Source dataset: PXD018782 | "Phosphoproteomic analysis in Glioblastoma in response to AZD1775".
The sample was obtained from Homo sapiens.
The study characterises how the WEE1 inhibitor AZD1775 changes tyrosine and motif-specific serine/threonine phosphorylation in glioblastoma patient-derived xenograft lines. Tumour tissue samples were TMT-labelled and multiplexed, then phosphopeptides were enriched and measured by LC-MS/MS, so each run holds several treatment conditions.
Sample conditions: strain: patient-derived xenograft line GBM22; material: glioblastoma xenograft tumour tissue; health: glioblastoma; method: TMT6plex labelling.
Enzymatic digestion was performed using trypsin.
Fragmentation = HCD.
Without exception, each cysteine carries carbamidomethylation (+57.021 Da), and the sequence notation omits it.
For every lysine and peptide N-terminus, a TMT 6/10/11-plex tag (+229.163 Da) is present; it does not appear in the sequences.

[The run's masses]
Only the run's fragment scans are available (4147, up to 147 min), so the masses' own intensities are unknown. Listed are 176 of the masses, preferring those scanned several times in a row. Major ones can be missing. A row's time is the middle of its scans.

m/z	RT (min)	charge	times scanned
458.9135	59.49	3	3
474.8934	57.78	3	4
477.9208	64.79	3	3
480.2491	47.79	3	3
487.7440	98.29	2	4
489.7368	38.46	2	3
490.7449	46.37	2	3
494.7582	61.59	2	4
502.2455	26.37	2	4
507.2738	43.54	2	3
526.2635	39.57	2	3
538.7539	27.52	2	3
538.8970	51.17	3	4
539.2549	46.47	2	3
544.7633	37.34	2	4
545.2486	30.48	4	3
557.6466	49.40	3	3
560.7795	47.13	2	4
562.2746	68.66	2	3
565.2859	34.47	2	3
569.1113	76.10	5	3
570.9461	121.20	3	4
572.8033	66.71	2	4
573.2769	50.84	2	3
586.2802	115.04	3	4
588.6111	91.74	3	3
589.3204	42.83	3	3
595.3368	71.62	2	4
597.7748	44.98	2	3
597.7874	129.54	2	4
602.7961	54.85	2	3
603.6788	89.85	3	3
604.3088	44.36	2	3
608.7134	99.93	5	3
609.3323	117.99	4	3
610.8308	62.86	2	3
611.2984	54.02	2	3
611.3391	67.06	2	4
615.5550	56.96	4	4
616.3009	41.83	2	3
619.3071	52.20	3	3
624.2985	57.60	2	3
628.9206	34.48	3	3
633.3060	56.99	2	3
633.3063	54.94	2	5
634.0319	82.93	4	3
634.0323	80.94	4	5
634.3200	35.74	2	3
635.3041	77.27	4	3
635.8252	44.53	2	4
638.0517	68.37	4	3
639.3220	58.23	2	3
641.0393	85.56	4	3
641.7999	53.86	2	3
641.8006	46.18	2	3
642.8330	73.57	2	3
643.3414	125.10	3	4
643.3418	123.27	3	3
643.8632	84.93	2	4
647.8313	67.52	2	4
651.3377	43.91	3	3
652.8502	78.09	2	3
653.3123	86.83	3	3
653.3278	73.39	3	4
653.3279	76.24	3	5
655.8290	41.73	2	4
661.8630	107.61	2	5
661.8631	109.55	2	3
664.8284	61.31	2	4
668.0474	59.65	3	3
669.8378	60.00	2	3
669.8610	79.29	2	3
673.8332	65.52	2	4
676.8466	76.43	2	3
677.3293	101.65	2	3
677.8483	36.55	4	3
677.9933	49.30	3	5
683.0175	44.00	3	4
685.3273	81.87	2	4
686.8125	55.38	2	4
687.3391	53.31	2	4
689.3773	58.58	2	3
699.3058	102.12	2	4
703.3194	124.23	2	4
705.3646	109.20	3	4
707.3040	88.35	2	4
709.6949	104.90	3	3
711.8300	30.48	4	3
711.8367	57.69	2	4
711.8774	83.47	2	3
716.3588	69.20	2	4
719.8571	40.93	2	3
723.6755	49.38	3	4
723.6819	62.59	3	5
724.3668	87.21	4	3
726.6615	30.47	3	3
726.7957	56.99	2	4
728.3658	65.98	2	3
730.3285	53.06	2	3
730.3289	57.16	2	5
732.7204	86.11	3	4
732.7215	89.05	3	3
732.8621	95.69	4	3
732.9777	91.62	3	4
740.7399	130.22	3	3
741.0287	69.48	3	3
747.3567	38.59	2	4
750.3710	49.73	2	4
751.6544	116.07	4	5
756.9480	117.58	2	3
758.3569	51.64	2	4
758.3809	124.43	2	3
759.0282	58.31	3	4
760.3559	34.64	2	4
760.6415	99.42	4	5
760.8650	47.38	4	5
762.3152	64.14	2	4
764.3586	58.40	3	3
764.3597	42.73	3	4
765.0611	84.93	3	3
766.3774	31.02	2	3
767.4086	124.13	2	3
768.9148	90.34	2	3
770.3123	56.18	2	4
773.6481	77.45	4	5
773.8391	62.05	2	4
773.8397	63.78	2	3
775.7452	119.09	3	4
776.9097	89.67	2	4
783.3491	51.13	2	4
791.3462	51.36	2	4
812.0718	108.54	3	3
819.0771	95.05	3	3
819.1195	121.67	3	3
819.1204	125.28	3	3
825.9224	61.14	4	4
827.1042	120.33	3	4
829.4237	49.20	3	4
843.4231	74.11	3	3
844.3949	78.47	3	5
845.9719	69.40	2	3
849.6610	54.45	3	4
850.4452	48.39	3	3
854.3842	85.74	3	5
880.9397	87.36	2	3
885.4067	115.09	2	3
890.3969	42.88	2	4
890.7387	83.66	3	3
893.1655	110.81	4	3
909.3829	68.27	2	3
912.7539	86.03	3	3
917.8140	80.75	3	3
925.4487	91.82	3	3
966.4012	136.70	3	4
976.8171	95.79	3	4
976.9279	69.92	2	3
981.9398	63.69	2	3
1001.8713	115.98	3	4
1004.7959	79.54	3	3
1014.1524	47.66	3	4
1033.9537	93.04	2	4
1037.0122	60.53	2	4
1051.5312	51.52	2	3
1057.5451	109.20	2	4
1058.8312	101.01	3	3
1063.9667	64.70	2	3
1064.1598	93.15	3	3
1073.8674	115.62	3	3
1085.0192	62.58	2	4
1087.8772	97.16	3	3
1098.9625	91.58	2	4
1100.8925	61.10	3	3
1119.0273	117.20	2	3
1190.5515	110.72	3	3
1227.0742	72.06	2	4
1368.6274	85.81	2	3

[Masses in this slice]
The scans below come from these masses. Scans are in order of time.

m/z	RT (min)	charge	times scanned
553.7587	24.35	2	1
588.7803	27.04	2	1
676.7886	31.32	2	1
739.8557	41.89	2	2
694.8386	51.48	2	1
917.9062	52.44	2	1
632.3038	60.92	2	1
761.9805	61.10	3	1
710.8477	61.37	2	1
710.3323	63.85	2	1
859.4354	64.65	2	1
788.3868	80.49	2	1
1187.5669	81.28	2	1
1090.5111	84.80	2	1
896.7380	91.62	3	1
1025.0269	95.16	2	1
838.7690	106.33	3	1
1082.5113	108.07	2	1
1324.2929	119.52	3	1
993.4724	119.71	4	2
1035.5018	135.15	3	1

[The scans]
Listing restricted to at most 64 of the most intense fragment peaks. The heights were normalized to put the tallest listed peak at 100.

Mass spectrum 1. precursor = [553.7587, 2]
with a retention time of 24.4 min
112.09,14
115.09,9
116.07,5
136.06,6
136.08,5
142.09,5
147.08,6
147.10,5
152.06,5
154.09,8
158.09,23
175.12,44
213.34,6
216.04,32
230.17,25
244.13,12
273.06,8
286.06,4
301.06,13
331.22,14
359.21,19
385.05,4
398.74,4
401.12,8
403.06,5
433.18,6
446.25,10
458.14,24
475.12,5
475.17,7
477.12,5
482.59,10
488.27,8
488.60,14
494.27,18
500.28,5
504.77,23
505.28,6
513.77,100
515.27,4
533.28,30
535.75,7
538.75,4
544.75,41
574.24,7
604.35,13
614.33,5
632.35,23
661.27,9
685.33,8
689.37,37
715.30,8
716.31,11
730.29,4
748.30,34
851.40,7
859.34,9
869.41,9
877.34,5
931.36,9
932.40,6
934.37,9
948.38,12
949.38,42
Putative IDs:
1. ESSVGY(ph)R [firm, 99%]
Ion assignments:
ion	m/z
y1	175.12
y3	475.17
y4	574.24
y5	661.27
y6	748.30
b1	359.21
b2	446.25
b3	533.28
b4	632.35
b5	689.37
b6	932.40
y1-NH3	158.09
y2-NH3	401.12
y3-NH3	458.14
y6-H2O	730.29
b3-H2O	515.27
b4-H2O	614.33
a1	331.22
a3	505.28
a4	604.35
parent-H3PO4^2	504.77
parent-H2O^2	544.75
int SVG	244.13
int GY(ph)-CO	273.06
int GY(ph)	301.06
imm R-NH3	112.09
imm Y	136.08
imm Y(ph)	216.04
cleaved tag	230.17

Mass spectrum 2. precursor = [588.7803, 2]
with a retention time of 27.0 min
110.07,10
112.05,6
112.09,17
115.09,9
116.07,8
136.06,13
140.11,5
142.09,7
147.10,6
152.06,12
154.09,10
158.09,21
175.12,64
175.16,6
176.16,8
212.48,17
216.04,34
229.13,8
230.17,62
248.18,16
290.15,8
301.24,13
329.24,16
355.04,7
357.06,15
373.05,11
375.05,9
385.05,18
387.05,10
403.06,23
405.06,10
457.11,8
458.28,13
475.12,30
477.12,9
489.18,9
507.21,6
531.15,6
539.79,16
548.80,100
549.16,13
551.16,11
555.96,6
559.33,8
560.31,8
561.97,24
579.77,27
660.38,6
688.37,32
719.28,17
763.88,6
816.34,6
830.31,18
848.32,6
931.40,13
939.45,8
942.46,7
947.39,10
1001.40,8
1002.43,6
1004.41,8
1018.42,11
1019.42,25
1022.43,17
Putative IDs:
1. VETEY(ph)AR [firm, 99%]
Ion assignments:
ion	m/z
y1	175.12
y3	489.18
y5	719.28
y6	848.32
b1	329.24
b2	458.28
b3	559.33
b4	688.37
b5	931.40
y1-NH3	158.09
y2-NH3	229.13
y6-H2O	830.31
a1	301.24
a4	660.38
parent-H3PO4^2	539.79
parent-H2O^2	579.77
imm R-NH3	112.09
imm Y(ph)	216.04
cleaved tag	230.17

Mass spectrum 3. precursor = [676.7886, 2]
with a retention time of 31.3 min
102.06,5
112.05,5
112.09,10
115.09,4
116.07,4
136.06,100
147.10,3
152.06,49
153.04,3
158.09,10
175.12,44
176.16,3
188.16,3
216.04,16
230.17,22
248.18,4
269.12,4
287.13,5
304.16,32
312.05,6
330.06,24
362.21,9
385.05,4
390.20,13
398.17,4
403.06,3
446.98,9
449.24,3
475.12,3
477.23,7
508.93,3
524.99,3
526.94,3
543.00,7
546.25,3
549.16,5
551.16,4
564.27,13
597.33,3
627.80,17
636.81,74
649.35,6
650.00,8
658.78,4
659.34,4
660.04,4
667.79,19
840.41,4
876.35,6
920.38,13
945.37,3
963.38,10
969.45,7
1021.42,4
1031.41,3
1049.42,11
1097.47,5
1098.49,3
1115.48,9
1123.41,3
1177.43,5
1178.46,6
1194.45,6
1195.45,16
Putative IDs:
1. CSSLY(ph)EER [good, 90%]
Ion assignments:
ion	m/z
y1	175.12
y2	304.16
y6	876.35
y7	963.38
b1	390.20
b2	477.23
b3	564.27
b5	920.38
b6	1049.42
b7	1178.46
y1-NH3	158.09
y2-NH3	287.13
y7-H2O	945.37
b3-H2O	546.25
b4-H2O	659.34
b6-H2O	1031.41
a1	362.21
a2	449.24
a6	1021.42
parent-H3PO4^2	627.80
parent-H2O^2	667.79
imm E	102.06
imm R-NH3	112.09
imm Y(ph)	216.04
cleaved tag	230.17

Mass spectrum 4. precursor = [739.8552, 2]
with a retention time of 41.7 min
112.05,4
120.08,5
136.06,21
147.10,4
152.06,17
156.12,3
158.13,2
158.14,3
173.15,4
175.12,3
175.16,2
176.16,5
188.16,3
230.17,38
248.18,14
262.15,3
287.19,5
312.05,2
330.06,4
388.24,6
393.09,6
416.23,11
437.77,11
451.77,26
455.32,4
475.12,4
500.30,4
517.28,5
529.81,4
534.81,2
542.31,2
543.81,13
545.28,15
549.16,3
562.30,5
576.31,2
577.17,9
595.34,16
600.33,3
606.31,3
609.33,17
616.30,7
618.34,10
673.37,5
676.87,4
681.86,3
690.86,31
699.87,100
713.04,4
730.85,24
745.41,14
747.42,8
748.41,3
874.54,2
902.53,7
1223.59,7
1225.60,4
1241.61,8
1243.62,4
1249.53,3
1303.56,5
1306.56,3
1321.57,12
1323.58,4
Putative IDs:
1. GEEKPSMY(ph) [firm, 99%]
Ion assignments:
ion	m/z
y2	393.09
y4	577.17
b1	287.19
b2	416.23
b3	545.28
b4	902.53
b4^2	451.77
b5^2	500.30
b6^2	543.81
b7^2	609.33
b6-H2O^2	534.81
b7-H2O^2	600.33
a2	388.24
a3	517.28
a4	874.54
parent-H3PO4^2	690.86
parent-H2O^2	730.85
cleaved tag	230.17

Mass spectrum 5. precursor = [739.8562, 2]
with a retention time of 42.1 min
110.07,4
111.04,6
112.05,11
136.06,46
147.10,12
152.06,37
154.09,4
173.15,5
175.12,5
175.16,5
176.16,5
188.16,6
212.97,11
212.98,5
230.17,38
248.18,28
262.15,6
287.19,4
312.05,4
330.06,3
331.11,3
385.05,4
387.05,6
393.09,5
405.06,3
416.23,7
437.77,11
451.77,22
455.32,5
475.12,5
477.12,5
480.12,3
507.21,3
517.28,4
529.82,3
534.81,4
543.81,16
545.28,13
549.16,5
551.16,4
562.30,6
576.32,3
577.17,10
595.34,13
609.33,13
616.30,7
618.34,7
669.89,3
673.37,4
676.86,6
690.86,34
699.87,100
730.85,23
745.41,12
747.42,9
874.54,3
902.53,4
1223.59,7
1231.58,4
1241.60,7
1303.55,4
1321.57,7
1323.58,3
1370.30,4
Same precursor as scan 4 and at about the same time. Recurring here: scan 4's b2, b3, b4, b4^2, b6^2, b7^2, y2 and y4.
Putative IDs:
1. GEEKPSMY(ph) [firm, 99%]
Ion assignments:
ion	m/z
y2	393.09
y3	480.12
y4	577.17
b1	287.19
b2	416.23
b3	545.28
b4	902.53
b4^2	451.77
b6^2	543.81
b7^2	609.33
b6-H2O^2	534.81
a3	517.28
a4	874.54
parent-H3PO4^2	690.86
parent-H2O^2	730.85
cleaved tag	230.17

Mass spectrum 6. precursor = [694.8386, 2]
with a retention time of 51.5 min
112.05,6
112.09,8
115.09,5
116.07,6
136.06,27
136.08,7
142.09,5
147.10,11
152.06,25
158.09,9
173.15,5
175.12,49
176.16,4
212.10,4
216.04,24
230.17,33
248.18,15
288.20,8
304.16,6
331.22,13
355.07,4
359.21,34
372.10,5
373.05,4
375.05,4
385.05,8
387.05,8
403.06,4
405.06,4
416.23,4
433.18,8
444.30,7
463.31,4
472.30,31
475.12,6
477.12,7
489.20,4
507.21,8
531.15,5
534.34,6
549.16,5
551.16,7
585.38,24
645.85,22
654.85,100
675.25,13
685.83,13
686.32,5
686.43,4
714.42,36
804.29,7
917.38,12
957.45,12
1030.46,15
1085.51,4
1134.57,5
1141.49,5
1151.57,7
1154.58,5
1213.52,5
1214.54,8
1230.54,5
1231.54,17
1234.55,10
Putative IDs:
1. ELIEY(ph)QER [firm, 99%]
Ion assignments:
ion	m/z
y1	175.12
y2	304.16
y4	675.25
y5	804.29
y6	917.38
y7	1030.46
b1	359.21
b2	472.30
b3	585.38
b4	714.42
b5	957.45
b6	1085.51
y1-NH3	158.09
a1	331.22
a2	444.30
a4	686.43
parent-H3PO4^2	645.85
parent-H2O^2	685.83
parent-NH3^2	686.32
int Y(ph)Q	372.10
imm R-NH3	112.09
imm Y	136.08
imm Y(ph)	216.04
cleaved tag	230.17

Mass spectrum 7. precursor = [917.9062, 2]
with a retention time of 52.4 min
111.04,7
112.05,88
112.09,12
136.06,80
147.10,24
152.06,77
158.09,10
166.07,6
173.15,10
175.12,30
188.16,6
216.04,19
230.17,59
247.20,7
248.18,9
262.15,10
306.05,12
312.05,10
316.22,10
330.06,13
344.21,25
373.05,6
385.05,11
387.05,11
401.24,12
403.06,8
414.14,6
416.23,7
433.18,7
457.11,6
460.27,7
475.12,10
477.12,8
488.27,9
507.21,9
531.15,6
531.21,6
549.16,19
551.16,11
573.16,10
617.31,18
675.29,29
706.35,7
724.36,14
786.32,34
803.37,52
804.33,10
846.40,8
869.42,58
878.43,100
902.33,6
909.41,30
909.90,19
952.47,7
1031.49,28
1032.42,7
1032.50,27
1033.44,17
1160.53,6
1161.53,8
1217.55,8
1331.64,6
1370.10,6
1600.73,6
Putative IDs:
1. NGSEADIDEGLY(ph)SR [firm, 98%]
Ion assignments:
ion	m/z
y1	175.12
y2	262.15
y5	675.29
y6	804.33
b1	344.21
b2	401.24
b3	488.27
b4	617.31
b6	803.37
b8	1031.49
b9	1160.53
b10	1217.55
y1-NH3	158.09
y6-H2O	786.32
y7-NH3	902.33
a1	316.22
a3	460.27
int GLY(ph)	414.14
imm R-NH3	112.09
imm Y(ph)	216.04
cleaved tag	230.17
b9+i	1161.53

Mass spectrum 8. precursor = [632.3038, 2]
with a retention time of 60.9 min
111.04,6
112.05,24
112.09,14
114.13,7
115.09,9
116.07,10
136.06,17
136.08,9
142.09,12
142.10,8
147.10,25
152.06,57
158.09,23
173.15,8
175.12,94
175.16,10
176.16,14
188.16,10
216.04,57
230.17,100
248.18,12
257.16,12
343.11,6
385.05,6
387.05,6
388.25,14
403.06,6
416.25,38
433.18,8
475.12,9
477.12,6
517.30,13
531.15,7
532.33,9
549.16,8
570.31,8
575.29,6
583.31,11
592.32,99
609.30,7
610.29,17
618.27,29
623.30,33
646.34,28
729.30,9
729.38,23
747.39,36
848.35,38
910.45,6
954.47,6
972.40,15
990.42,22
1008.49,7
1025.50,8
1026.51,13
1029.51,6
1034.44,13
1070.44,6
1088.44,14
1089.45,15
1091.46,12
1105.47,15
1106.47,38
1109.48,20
Putative IDs:
1. WTETY(ph)VR [firm, 99%]
Ion assignments:
ion	m/z
y1	175.12
y4	618.27
y6	848.35
b1	416.25
b2	517.30
b3	646.34
b4	747.39
b5	990.42
y1-NH3	158.09
y2-NH3	257.16
y5-H2O	729.30
b4-H2O	729.38
b5-H2O	972.40
a1	388.25
parent-H3PO4^2	583.31
parent-H2O^2	623.30
imm R-NH3	112.09
imm Y	136.08
imm Y(ph)	216.04
cleaved tag	230.17

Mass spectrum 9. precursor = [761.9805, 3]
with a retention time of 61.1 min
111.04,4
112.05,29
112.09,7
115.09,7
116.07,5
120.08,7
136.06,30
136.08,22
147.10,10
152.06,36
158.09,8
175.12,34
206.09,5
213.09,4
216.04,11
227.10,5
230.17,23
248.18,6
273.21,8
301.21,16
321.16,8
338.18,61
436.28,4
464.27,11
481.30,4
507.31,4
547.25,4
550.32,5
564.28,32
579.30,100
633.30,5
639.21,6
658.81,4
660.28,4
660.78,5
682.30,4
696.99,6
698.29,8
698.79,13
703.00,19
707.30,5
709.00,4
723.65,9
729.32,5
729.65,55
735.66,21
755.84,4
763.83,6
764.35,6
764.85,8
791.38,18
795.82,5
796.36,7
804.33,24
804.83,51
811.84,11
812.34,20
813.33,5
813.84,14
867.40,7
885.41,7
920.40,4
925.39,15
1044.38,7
Putative IDs:
1. AYDPDY(ph)ERAYS(ph)PEYR [firm, 99%]
Ion assignments:
ion	m/z
y1	175.12
y2	338.18
y4	564.28
b1	301.21
b2	464.27
b3	579.30
b5	791.38
b8^2	660.28
y1-NH3	158.09
y2-NH3	321.16
y4-NH3	547.25
y5-H3PO4	633.30
y6-H3PO4	796.36
y7-H3PO4	867.40
y10-H3PO4^2	698.29
y12-H3PO4^2	804.33
b11-H3PO4^2	811.84
a1	273.21
a2	436.28
parent-H3PO4^3	729.32
int DP	213.09
int PE	227.10
imm R-NH3	112.09
imm Y	136.08
imm Y(ph)	216.04
cleaved tag	230.17
b8^2+i	660.78
y10-H3PO4^2+i	698.79
b11-H3PO4^2+i	812.34

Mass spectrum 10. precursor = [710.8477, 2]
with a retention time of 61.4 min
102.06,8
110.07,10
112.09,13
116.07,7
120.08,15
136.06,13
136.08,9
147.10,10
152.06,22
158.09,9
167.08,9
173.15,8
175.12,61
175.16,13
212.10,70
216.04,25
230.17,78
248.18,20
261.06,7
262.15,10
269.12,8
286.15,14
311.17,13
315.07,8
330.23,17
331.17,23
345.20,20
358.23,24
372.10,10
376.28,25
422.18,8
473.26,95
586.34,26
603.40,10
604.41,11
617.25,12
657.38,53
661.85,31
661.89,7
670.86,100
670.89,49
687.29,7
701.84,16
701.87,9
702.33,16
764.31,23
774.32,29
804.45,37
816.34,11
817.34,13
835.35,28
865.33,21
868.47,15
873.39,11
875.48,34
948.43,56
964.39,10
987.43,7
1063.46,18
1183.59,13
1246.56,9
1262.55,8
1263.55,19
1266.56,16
Putative IDs:
1. QDIAFAY(ph)QR [firm, 99%]
Ion assignments:
ion	m/z
y1	175.12
y4	617.25
y5	764.31
y6	835.35
y7	948.43
y8	1063.46
b1	358.23
b2	473.26
b3	586.34
b4	657.38
b5	804.45
b6	875.48
b8	1246.56
y1-NH3	158.09
y2-NH3	286.15
a1	330.23
parent-H3PO4^2	661.85
parent-H2O^2	701.84
parent-NH3^2	702.33
int AY(ph)	315.07
int Y(ph)Q	372.10
imm R-NH3	112.09
imm F	120.08
imm Y	136.08
imm Y(ph)	216.04
cleaved tag	230.17

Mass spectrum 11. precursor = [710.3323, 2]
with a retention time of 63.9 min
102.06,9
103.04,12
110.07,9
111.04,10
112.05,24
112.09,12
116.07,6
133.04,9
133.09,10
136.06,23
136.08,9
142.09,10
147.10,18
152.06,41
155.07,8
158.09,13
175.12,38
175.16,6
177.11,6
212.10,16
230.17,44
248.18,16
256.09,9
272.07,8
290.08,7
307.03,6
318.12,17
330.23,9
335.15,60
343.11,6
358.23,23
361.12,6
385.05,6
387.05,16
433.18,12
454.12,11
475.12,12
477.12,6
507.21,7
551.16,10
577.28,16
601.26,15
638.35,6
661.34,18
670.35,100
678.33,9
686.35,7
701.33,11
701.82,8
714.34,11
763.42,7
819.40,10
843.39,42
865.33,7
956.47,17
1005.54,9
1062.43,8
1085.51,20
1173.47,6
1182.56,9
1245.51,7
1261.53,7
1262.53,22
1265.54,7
Putative IDs:
1. QY(ph)LELECR [firm, 99%]
Ion assignments:
ion	m/z
y1	175.12
y2	335.15
y4	577.28
y6	819.40
y7	1062.43
b1	358.23
b2	601.26
b3	714.34
b4	843.39
b5	956.47
b6	1085.51
y1-NH3	158.09
y2-NH3	318.12
a1	330.23
a3	686.35
parent-H3PO4^2	661.34
parent-H2O^2	701.33
parent-NH3^2	701.82
imm E	102.06
imm R-NH3	112.09
imm C(cam)	133.04
imm Y	136.08
cleaved tag	230.17

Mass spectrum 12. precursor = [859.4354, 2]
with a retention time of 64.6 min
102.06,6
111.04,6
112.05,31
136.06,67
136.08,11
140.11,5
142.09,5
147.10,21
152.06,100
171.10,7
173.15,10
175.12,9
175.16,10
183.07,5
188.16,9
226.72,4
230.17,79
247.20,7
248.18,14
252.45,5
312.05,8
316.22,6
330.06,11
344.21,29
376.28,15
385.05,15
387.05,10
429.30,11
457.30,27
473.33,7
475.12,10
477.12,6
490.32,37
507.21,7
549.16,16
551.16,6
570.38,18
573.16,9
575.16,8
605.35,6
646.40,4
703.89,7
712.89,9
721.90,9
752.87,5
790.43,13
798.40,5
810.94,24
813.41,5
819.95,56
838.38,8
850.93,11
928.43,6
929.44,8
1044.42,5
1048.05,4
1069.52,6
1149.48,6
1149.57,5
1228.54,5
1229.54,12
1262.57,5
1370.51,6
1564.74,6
Putative IDs:
1. NLIY(ph)DNADNK [firm, 99%]
Ion assignments:
ion	m/z
y1	376.28
y2	490.32
y3	605.35
y5	790.43
b1	344.21
b2	457.30
b3	570.38
b4	813.41
b5	928.43
b8	1228.54
a1	316.22
a2	429.30
parent-NH3^2	850.93
imm Y	136.08
cleaved tag	230.17

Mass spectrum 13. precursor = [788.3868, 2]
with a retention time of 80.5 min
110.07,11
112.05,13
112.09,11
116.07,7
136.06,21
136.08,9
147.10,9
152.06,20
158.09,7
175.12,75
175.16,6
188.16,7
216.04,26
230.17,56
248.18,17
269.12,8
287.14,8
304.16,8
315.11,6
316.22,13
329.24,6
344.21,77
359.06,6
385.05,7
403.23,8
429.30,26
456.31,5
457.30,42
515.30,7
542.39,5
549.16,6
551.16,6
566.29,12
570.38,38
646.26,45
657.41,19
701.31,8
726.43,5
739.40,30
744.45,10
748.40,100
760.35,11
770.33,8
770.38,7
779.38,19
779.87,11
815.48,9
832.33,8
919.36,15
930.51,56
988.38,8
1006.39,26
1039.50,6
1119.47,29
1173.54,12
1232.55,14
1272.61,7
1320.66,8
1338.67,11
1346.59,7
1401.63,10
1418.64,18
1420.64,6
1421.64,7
Putative IDs:
1. NILSSADY(ph)VER [firm, 99%]
Ion assignments:
ion	m/z
y1	175.12
y2	304.16
y3	403.23
y4	646.26
y6	832.33
y7	919.36
y8	1006.39
y9	1119.47
y10	1232.55
b1	344.21
b2	457.30
b3	570.38
b4	657.41
b5	744.45
b6	815.48
b7	930.51
b8	1173.54
b9	1272.61
y1-NH3	158.09
y2-NH3	287.14
y8-H2O	988.38
b5-H2O	726.43
a1	316.22
a2	429.30
a3	542.39
parent-H3PO4^2	739.40
parent-H2O^2	779.38
parent-NH3^2	779.87
int DY(ph)	359.06
imm R-NH3	112.09
imm Y	136.08
imm Y(ph)	216.04
cleaved tag	230.17

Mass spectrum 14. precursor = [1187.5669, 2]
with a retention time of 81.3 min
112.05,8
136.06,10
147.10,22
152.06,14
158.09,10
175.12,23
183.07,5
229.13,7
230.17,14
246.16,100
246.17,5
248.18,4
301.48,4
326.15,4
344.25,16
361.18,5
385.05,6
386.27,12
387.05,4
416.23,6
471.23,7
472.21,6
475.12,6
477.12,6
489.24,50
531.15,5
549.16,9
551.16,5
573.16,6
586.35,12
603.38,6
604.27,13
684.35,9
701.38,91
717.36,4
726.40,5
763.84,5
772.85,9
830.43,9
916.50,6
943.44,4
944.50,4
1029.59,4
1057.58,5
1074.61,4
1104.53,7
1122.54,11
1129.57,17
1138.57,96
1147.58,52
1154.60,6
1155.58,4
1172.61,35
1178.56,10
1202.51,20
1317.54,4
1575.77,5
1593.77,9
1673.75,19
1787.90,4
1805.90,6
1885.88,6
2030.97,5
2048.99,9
Putative IDs:
1. RAEDGSVIDY(ph)ELIDQDAR [firm, 99%]
Ion assignments:
ion	m/z
y1	175.12
y2	246.16
y3	361.18
y4	489.24
y5	604.27
y6	717.36
y7	830.43
y9	1202.51
y10	1317.54
y14	1673.75
b1	386.27
b3	586.35
b4	701.38
b7	944.50
b8	1057.58
b9	1172.61
b11^2	772.85
b14	1885.88
b14^2	943.44
y1-NH3	158.09
y2-NH3	229.13
y4-H2O	471.23
y4-NH3	472.21
b4-NH3	684.35
b9-H2O	1154.60
b9-NH3	1155.58
b11-H2O^2	763.84
a7	916.50
a8	1029.59
parent-H3PO4^2	1138.57
parent-H2O^2	1178.56
cleaved tag	230.17

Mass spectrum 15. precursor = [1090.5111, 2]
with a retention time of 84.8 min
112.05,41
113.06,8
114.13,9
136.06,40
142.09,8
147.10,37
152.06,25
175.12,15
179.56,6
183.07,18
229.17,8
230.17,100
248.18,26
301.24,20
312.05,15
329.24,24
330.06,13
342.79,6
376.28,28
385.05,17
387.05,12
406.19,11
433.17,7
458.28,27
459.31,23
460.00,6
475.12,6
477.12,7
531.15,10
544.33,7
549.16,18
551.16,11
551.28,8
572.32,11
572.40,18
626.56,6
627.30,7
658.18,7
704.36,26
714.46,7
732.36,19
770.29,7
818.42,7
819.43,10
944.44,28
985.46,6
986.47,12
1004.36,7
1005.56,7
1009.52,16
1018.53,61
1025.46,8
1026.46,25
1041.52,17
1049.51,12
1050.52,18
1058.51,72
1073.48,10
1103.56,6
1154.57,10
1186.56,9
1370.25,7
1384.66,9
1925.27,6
Putative IDs:
1. VENCPDELY(ph)DIM(ox)K [firm, 99%]
Ion assignments:
ion	m/z
y1	376.28
b1	329.24
b2	458.28
b3	572.32
b4	732.36
b6	944.44
b7	1073.48
b8	1186.56
y2-CH4SO	459.31
y3-CH4SO	572.40
y9-CH4SO	1384.66
a1	301.24
a3	544.33
a4	704.36
parent-H3PO4^2	1041.52
parent-CH4SO^2	1058.51
cleaved tag	230.17

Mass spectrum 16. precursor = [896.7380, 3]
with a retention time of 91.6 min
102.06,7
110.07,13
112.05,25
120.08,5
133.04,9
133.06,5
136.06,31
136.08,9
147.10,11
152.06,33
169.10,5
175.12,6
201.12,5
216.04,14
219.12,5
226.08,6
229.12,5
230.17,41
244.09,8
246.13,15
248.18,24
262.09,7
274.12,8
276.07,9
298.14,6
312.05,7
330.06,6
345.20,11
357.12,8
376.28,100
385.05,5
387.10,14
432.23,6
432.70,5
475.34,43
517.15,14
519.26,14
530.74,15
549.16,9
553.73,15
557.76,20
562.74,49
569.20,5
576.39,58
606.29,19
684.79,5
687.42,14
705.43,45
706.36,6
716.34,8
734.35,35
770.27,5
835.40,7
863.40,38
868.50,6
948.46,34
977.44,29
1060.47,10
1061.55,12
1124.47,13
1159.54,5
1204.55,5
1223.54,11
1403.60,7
Putative IDs:
1. DSSSQENM(ox)VEDCLY(ph)ETVK [firm, 99%]
Ion assignments:
ion	m/z
y1	376.28
y2	475.34
y3	576.39
y4	705.43
y5	948.46
y6	1061.55
b1	345.20
b2	432.23
b3	519.26
b4	606.29
b5	734.35
b6	863.40
b7	977.44
b8	1124.47
b9	1223.54
y4-H2O	687.42
y7-NH3	1204.55
b5-H2O	716.34
b8-CH4SO	1060.47
b9-CH4SO	1159.54
a5	706.36
a6	835.40
int TV	201.12
int EN-H2O	226.08
int VE	229.12
int EN	244.09
int CL-CO	246.13
int NM(ox)	262.09
int CL	274.12
int DC	276.07
int LY(ph)	357.12
int CLY(ph)	517.15
imm E	102.06
imm C(cam)	133.04
imm Y	136.08
imm Y(ph)	216.04
cleaved tag	230.17

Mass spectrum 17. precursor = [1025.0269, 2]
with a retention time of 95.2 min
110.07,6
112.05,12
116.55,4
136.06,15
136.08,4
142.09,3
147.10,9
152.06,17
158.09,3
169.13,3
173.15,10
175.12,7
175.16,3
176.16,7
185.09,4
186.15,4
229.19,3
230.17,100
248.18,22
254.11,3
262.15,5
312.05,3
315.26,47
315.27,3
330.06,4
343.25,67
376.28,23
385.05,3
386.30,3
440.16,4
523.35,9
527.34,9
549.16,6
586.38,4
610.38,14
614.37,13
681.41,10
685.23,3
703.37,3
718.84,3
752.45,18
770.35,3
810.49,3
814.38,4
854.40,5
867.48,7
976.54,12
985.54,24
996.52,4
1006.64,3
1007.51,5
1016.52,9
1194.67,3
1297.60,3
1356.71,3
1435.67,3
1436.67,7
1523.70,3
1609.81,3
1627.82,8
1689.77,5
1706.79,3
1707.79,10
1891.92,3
Putative IDs:
1. LPSSPVY(ph)EDAASFK [firm, 99%]
Ion assignments:
ion	m/z
y1	376.28
y2	523.35
y3	610.38
y4	681.41
y5	752.45
y6	867.48
y7	996.52
y10	1435.67
y13	1706.79
b1	343.25
b3	527.34
b4	614.37
b6	810.49
b9	1297.60
y13-NH3	1689.77
a1	315.26
a4	586.38
int PS	185.09
int PVY(ph)	440.16
imm Y	136.08
cleaved tag	230.17

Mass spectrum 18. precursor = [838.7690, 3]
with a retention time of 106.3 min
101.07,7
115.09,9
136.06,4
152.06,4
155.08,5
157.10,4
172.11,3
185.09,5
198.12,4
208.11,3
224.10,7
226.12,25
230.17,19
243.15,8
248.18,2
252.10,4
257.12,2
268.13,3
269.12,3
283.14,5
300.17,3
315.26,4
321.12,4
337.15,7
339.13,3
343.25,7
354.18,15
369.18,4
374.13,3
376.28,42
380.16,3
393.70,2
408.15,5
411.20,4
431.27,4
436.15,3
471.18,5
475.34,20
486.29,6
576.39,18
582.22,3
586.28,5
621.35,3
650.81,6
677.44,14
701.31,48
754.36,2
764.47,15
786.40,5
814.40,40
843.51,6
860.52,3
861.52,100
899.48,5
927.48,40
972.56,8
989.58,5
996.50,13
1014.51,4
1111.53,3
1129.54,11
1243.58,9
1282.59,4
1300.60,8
Putative IDs:
1. IY(ph)DILSDNGPQQPSTTVK [firm, 99%]
Ion assignments:
ion	m/z
y1	376.28
y2	475.34
y3	576.39
y4	677.44
y5	764.47
y6	861.52
y6^2	431.27
y7	989.58
b1	343.25
b2	586.28
b3	701.31
b4	814.40
b5	927.48
b6	1014.51
b7	1129.54
b8	1243.58
b9	1300.60
y6-H2O	843.51
y7-NH3	972.56
y7-H2O^2	486.29
b6-H2O	996.50
b7-H2O	1111.53
b9-H2O	1282.59
a1	315.26
a4	786.40
a5	899.48
int GP	155.08
int PS-CO	157.10
int PS	185.09
int PQ-CO	198.12
int PQ	226.12
int QQ	257.12
int NGP	269.12
int GPQ	283.14
int PQQ	354.18
int SDNG	374.13
int GPQQ	411.20
imm Q	101.07
cleaved tag	230.17

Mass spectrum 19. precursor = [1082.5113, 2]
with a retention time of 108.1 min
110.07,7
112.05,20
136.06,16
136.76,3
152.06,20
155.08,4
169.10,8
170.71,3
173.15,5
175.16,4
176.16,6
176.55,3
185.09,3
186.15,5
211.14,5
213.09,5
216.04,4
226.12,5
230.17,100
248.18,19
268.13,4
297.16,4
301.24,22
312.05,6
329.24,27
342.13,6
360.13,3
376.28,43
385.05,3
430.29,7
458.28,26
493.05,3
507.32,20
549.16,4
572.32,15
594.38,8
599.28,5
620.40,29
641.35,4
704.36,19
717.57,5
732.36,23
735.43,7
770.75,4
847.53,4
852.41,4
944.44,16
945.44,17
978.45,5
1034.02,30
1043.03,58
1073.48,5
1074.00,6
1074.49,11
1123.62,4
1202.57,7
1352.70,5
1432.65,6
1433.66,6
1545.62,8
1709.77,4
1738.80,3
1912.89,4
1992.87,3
Against scan 15, the neutral mass is about 16.00 Da lighter. The peaks in common include scan 15's b1, b2, b3, b4, b6, b7 and y1.
Putative IDs:
1. VENCPDELY(ph)DIMK [firm, 99%]
Ion assignments:
ion	m/z
y1	376.28
y2	507.32
y3	620.40
y4	735.43
y5	978.45
b1	329.24
b2	458.28
b3	572.32
b4	732.36
b6	944.44
b7	1073.48
y7-H2O	1202.57
a1	301.24
a2	430.29
a4	704.36
parent-NH3^2	1074.00
int PDE	342.13
imm Y(ph)	216.04
cleaved tag	230.17
b6+i	945.44

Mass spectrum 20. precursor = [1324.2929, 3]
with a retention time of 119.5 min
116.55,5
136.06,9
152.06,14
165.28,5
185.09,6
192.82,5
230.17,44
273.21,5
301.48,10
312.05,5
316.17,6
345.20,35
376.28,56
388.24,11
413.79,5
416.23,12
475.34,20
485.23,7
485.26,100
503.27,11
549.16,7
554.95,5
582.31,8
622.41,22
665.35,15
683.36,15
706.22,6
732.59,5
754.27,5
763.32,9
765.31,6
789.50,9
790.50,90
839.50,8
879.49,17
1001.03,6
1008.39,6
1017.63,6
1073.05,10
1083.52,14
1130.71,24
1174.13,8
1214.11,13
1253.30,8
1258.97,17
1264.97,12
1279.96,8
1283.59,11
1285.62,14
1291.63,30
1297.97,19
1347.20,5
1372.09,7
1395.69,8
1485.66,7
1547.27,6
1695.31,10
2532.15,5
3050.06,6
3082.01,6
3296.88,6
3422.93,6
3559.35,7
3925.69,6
Putative IDs:
1. DAS(ph)PTPSTDAEYPANGSGADRIY(ph)DLNIPAFVK [tentative, 55%]
2. DASPT(ph)PSTDAEYPANGSGADRIY(ph)DLNIPAFVK [tentative, 40%]
Ion assignments, taking the likeliest candidate:
ion	m/z
y1	376.28
y2	475.34
y3	622.41
y5	790.50
y7	1017.63
y8	1130.71
y12^2	879.49
y15^2	1001.03
y17^2	1073.05
y20^2	1214.11
y23^2	1395.69
b1	345.20
b2	416.23
b3-H3PO4	485.26
b4-H3PO4	582.31
b5-H3PO4	683.36
b5-H2O	763.32
b9-H3PO4	1083.52
b11-H3PO4	1283.59
b24-H3PO4^2	1372.09
b26-H3PO4^2	1485.66
a2	388.24
parent-H3PO4^3	1291.63
int PS	185.09
int PAF	316.17
cleaved tag	230.17

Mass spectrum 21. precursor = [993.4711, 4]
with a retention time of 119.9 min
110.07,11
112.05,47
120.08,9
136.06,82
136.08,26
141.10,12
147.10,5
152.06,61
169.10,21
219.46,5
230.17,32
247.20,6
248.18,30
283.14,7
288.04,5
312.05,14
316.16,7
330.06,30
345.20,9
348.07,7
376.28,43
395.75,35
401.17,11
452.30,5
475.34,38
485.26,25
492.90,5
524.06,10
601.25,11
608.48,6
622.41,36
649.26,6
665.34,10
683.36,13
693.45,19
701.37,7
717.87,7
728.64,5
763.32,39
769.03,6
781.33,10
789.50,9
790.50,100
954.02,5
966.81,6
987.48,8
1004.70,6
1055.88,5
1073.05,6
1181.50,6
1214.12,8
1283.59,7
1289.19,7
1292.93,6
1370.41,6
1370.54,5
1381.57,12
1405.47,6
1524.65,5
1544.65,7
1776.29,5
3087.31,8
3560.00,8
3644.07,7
Putative IDs:
1. DAS(ph)PTPSTDAEYPANGSGADRIY(ph)DLNIPAFVK [fair, 80%]
2. DAS(ph)PTPSTDAEYPANGS(ph)GADRIYDLNIPAFVK [speculative, 5%]
Ion assignments, taking the likeliest candidate:
ion	m/z
y1	376.28
y2	475.34
y3	622.41
y4	693.45
y5	790.50
y5^2	395.75
y6^2	452.30
y17^2	1073.05
y20^2	1214.12
b1	345.20
b5	781.33
b9	1181.50
b11	1381.57
b12	1544.65
b3-H3PO4	485.26
b5-H3PO4	683.36
b5-H2O	763.32
b11-H3PO4	1283.59
int PA-CO	141.10
int PA	169.10
int PAN	283.14
int PAF	316.16
int PSTD	401.17
int PSTDAE	601.25
imm F	120.08
imm Y	136.08
cleaved tag	230.17

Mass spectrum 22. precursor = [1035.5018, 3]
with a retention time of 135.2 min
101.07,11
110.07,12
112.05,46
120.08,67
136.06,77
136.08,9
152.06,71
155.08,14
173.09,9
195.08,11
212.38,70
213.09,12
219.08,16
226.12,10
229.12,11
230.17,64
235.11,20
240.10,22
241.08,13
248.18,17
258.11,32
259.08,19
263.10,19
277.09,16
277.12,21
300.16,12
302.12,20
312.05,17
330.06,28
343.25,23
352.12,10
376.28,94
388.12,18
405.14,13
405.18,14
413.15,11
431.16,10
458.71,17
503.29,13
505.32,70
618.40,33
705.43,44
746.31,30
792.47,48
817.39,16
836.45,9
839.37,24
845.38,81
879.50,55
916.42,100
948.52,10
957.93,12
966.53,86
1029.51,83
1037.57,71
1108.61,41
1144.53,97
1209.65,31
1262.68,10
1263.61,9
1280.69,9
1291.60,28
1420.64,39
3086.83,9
Putative IDs:
1. LCY(ph)VALDFEQEM(ox)ATAASSSSLEK [good, 90%]
Ion assignments:
ion	m/z
y1	376.28
y2	505.32
y3	618.40
y4	705.43
y5	792.47
y6	879.50
y7	966.53
y8	1037.57
y9	1108.61
y10	1209.65
y11	1280.69
b1	343.25
b2	503.29
b3	746.31
b4	845.38
b5	916.42
b6	1029.51
b7	1144.53
b8	1291.60
b9	1420.64
y7-H2O	948.52
y11-H2O	1262.68
a4	817.39
a8	1263.61
int AT-H2O	155.08
int AT	173.09
int M(ox)A	219.08
int LD	229.12
int DF-CO	235.11
int EQ-H2O	240.10
int EQ	258.11
int EM(ox)-H2O	259.08
int DF	263.10
int EM(ox)	277.09
int FE	277.12
int ALD	300.16
int QEM(ox)	405.14
int FEQ	405.18
imm Q	101.07
imm F	120.08
imm Y	136.08
cleaved tag	230.17

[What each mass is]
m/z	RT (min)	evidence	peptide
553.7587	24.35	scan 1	ESSVGY(ph)R
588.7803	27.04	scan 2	VETEY(ph)AR
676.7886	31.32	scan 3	CSSLY(ph)EER
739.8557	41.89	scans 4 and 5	GEEKPSMY(ph)
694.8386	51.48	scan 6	ELIEY(ph)QER
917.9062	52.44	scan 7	NGSEADIDEGLY(ph)SR
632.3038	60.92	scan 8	WTETY(ph)VR
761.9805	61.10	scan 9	AYDPDY(ph)ERAYS(ph)PEYR
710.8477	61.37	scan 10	QDIAFAY(ph)QR
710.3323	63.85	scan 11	QY(ph)LELECR
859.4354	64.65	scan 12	NLIY(ph)DNADNK
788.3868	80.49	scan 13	NILSSADY(ph)VER
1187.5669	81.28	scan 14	RAEDGSVIDY(ph)ELIDQDAR
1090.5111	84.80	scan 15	VENCPDELY(ph)DIM(ox)K
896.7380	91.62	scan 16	DSSSQENM(ox)VEDCLY(ph)ETVK
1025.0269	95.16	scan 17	LPSSPVY(ph)EDAASFK
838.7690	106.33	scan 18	IY(ph)DILSDNGPQQPSTTVK
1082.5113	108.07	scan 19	VENCPDELY(ph)DIMK
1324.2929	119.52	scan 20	DAS(ph)PTPSTDAEYPANGSGADRIY(ph)DLNIPAFVK (site uncertain)
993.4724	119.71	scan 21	DAS(ph)PTPSTDAEYPANGSGADRIY(ph)DLNIPAFVK (site uncertain)
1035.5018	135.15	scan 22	LCY(ph)VALDFEQEM(ox)ATAASSSSLEK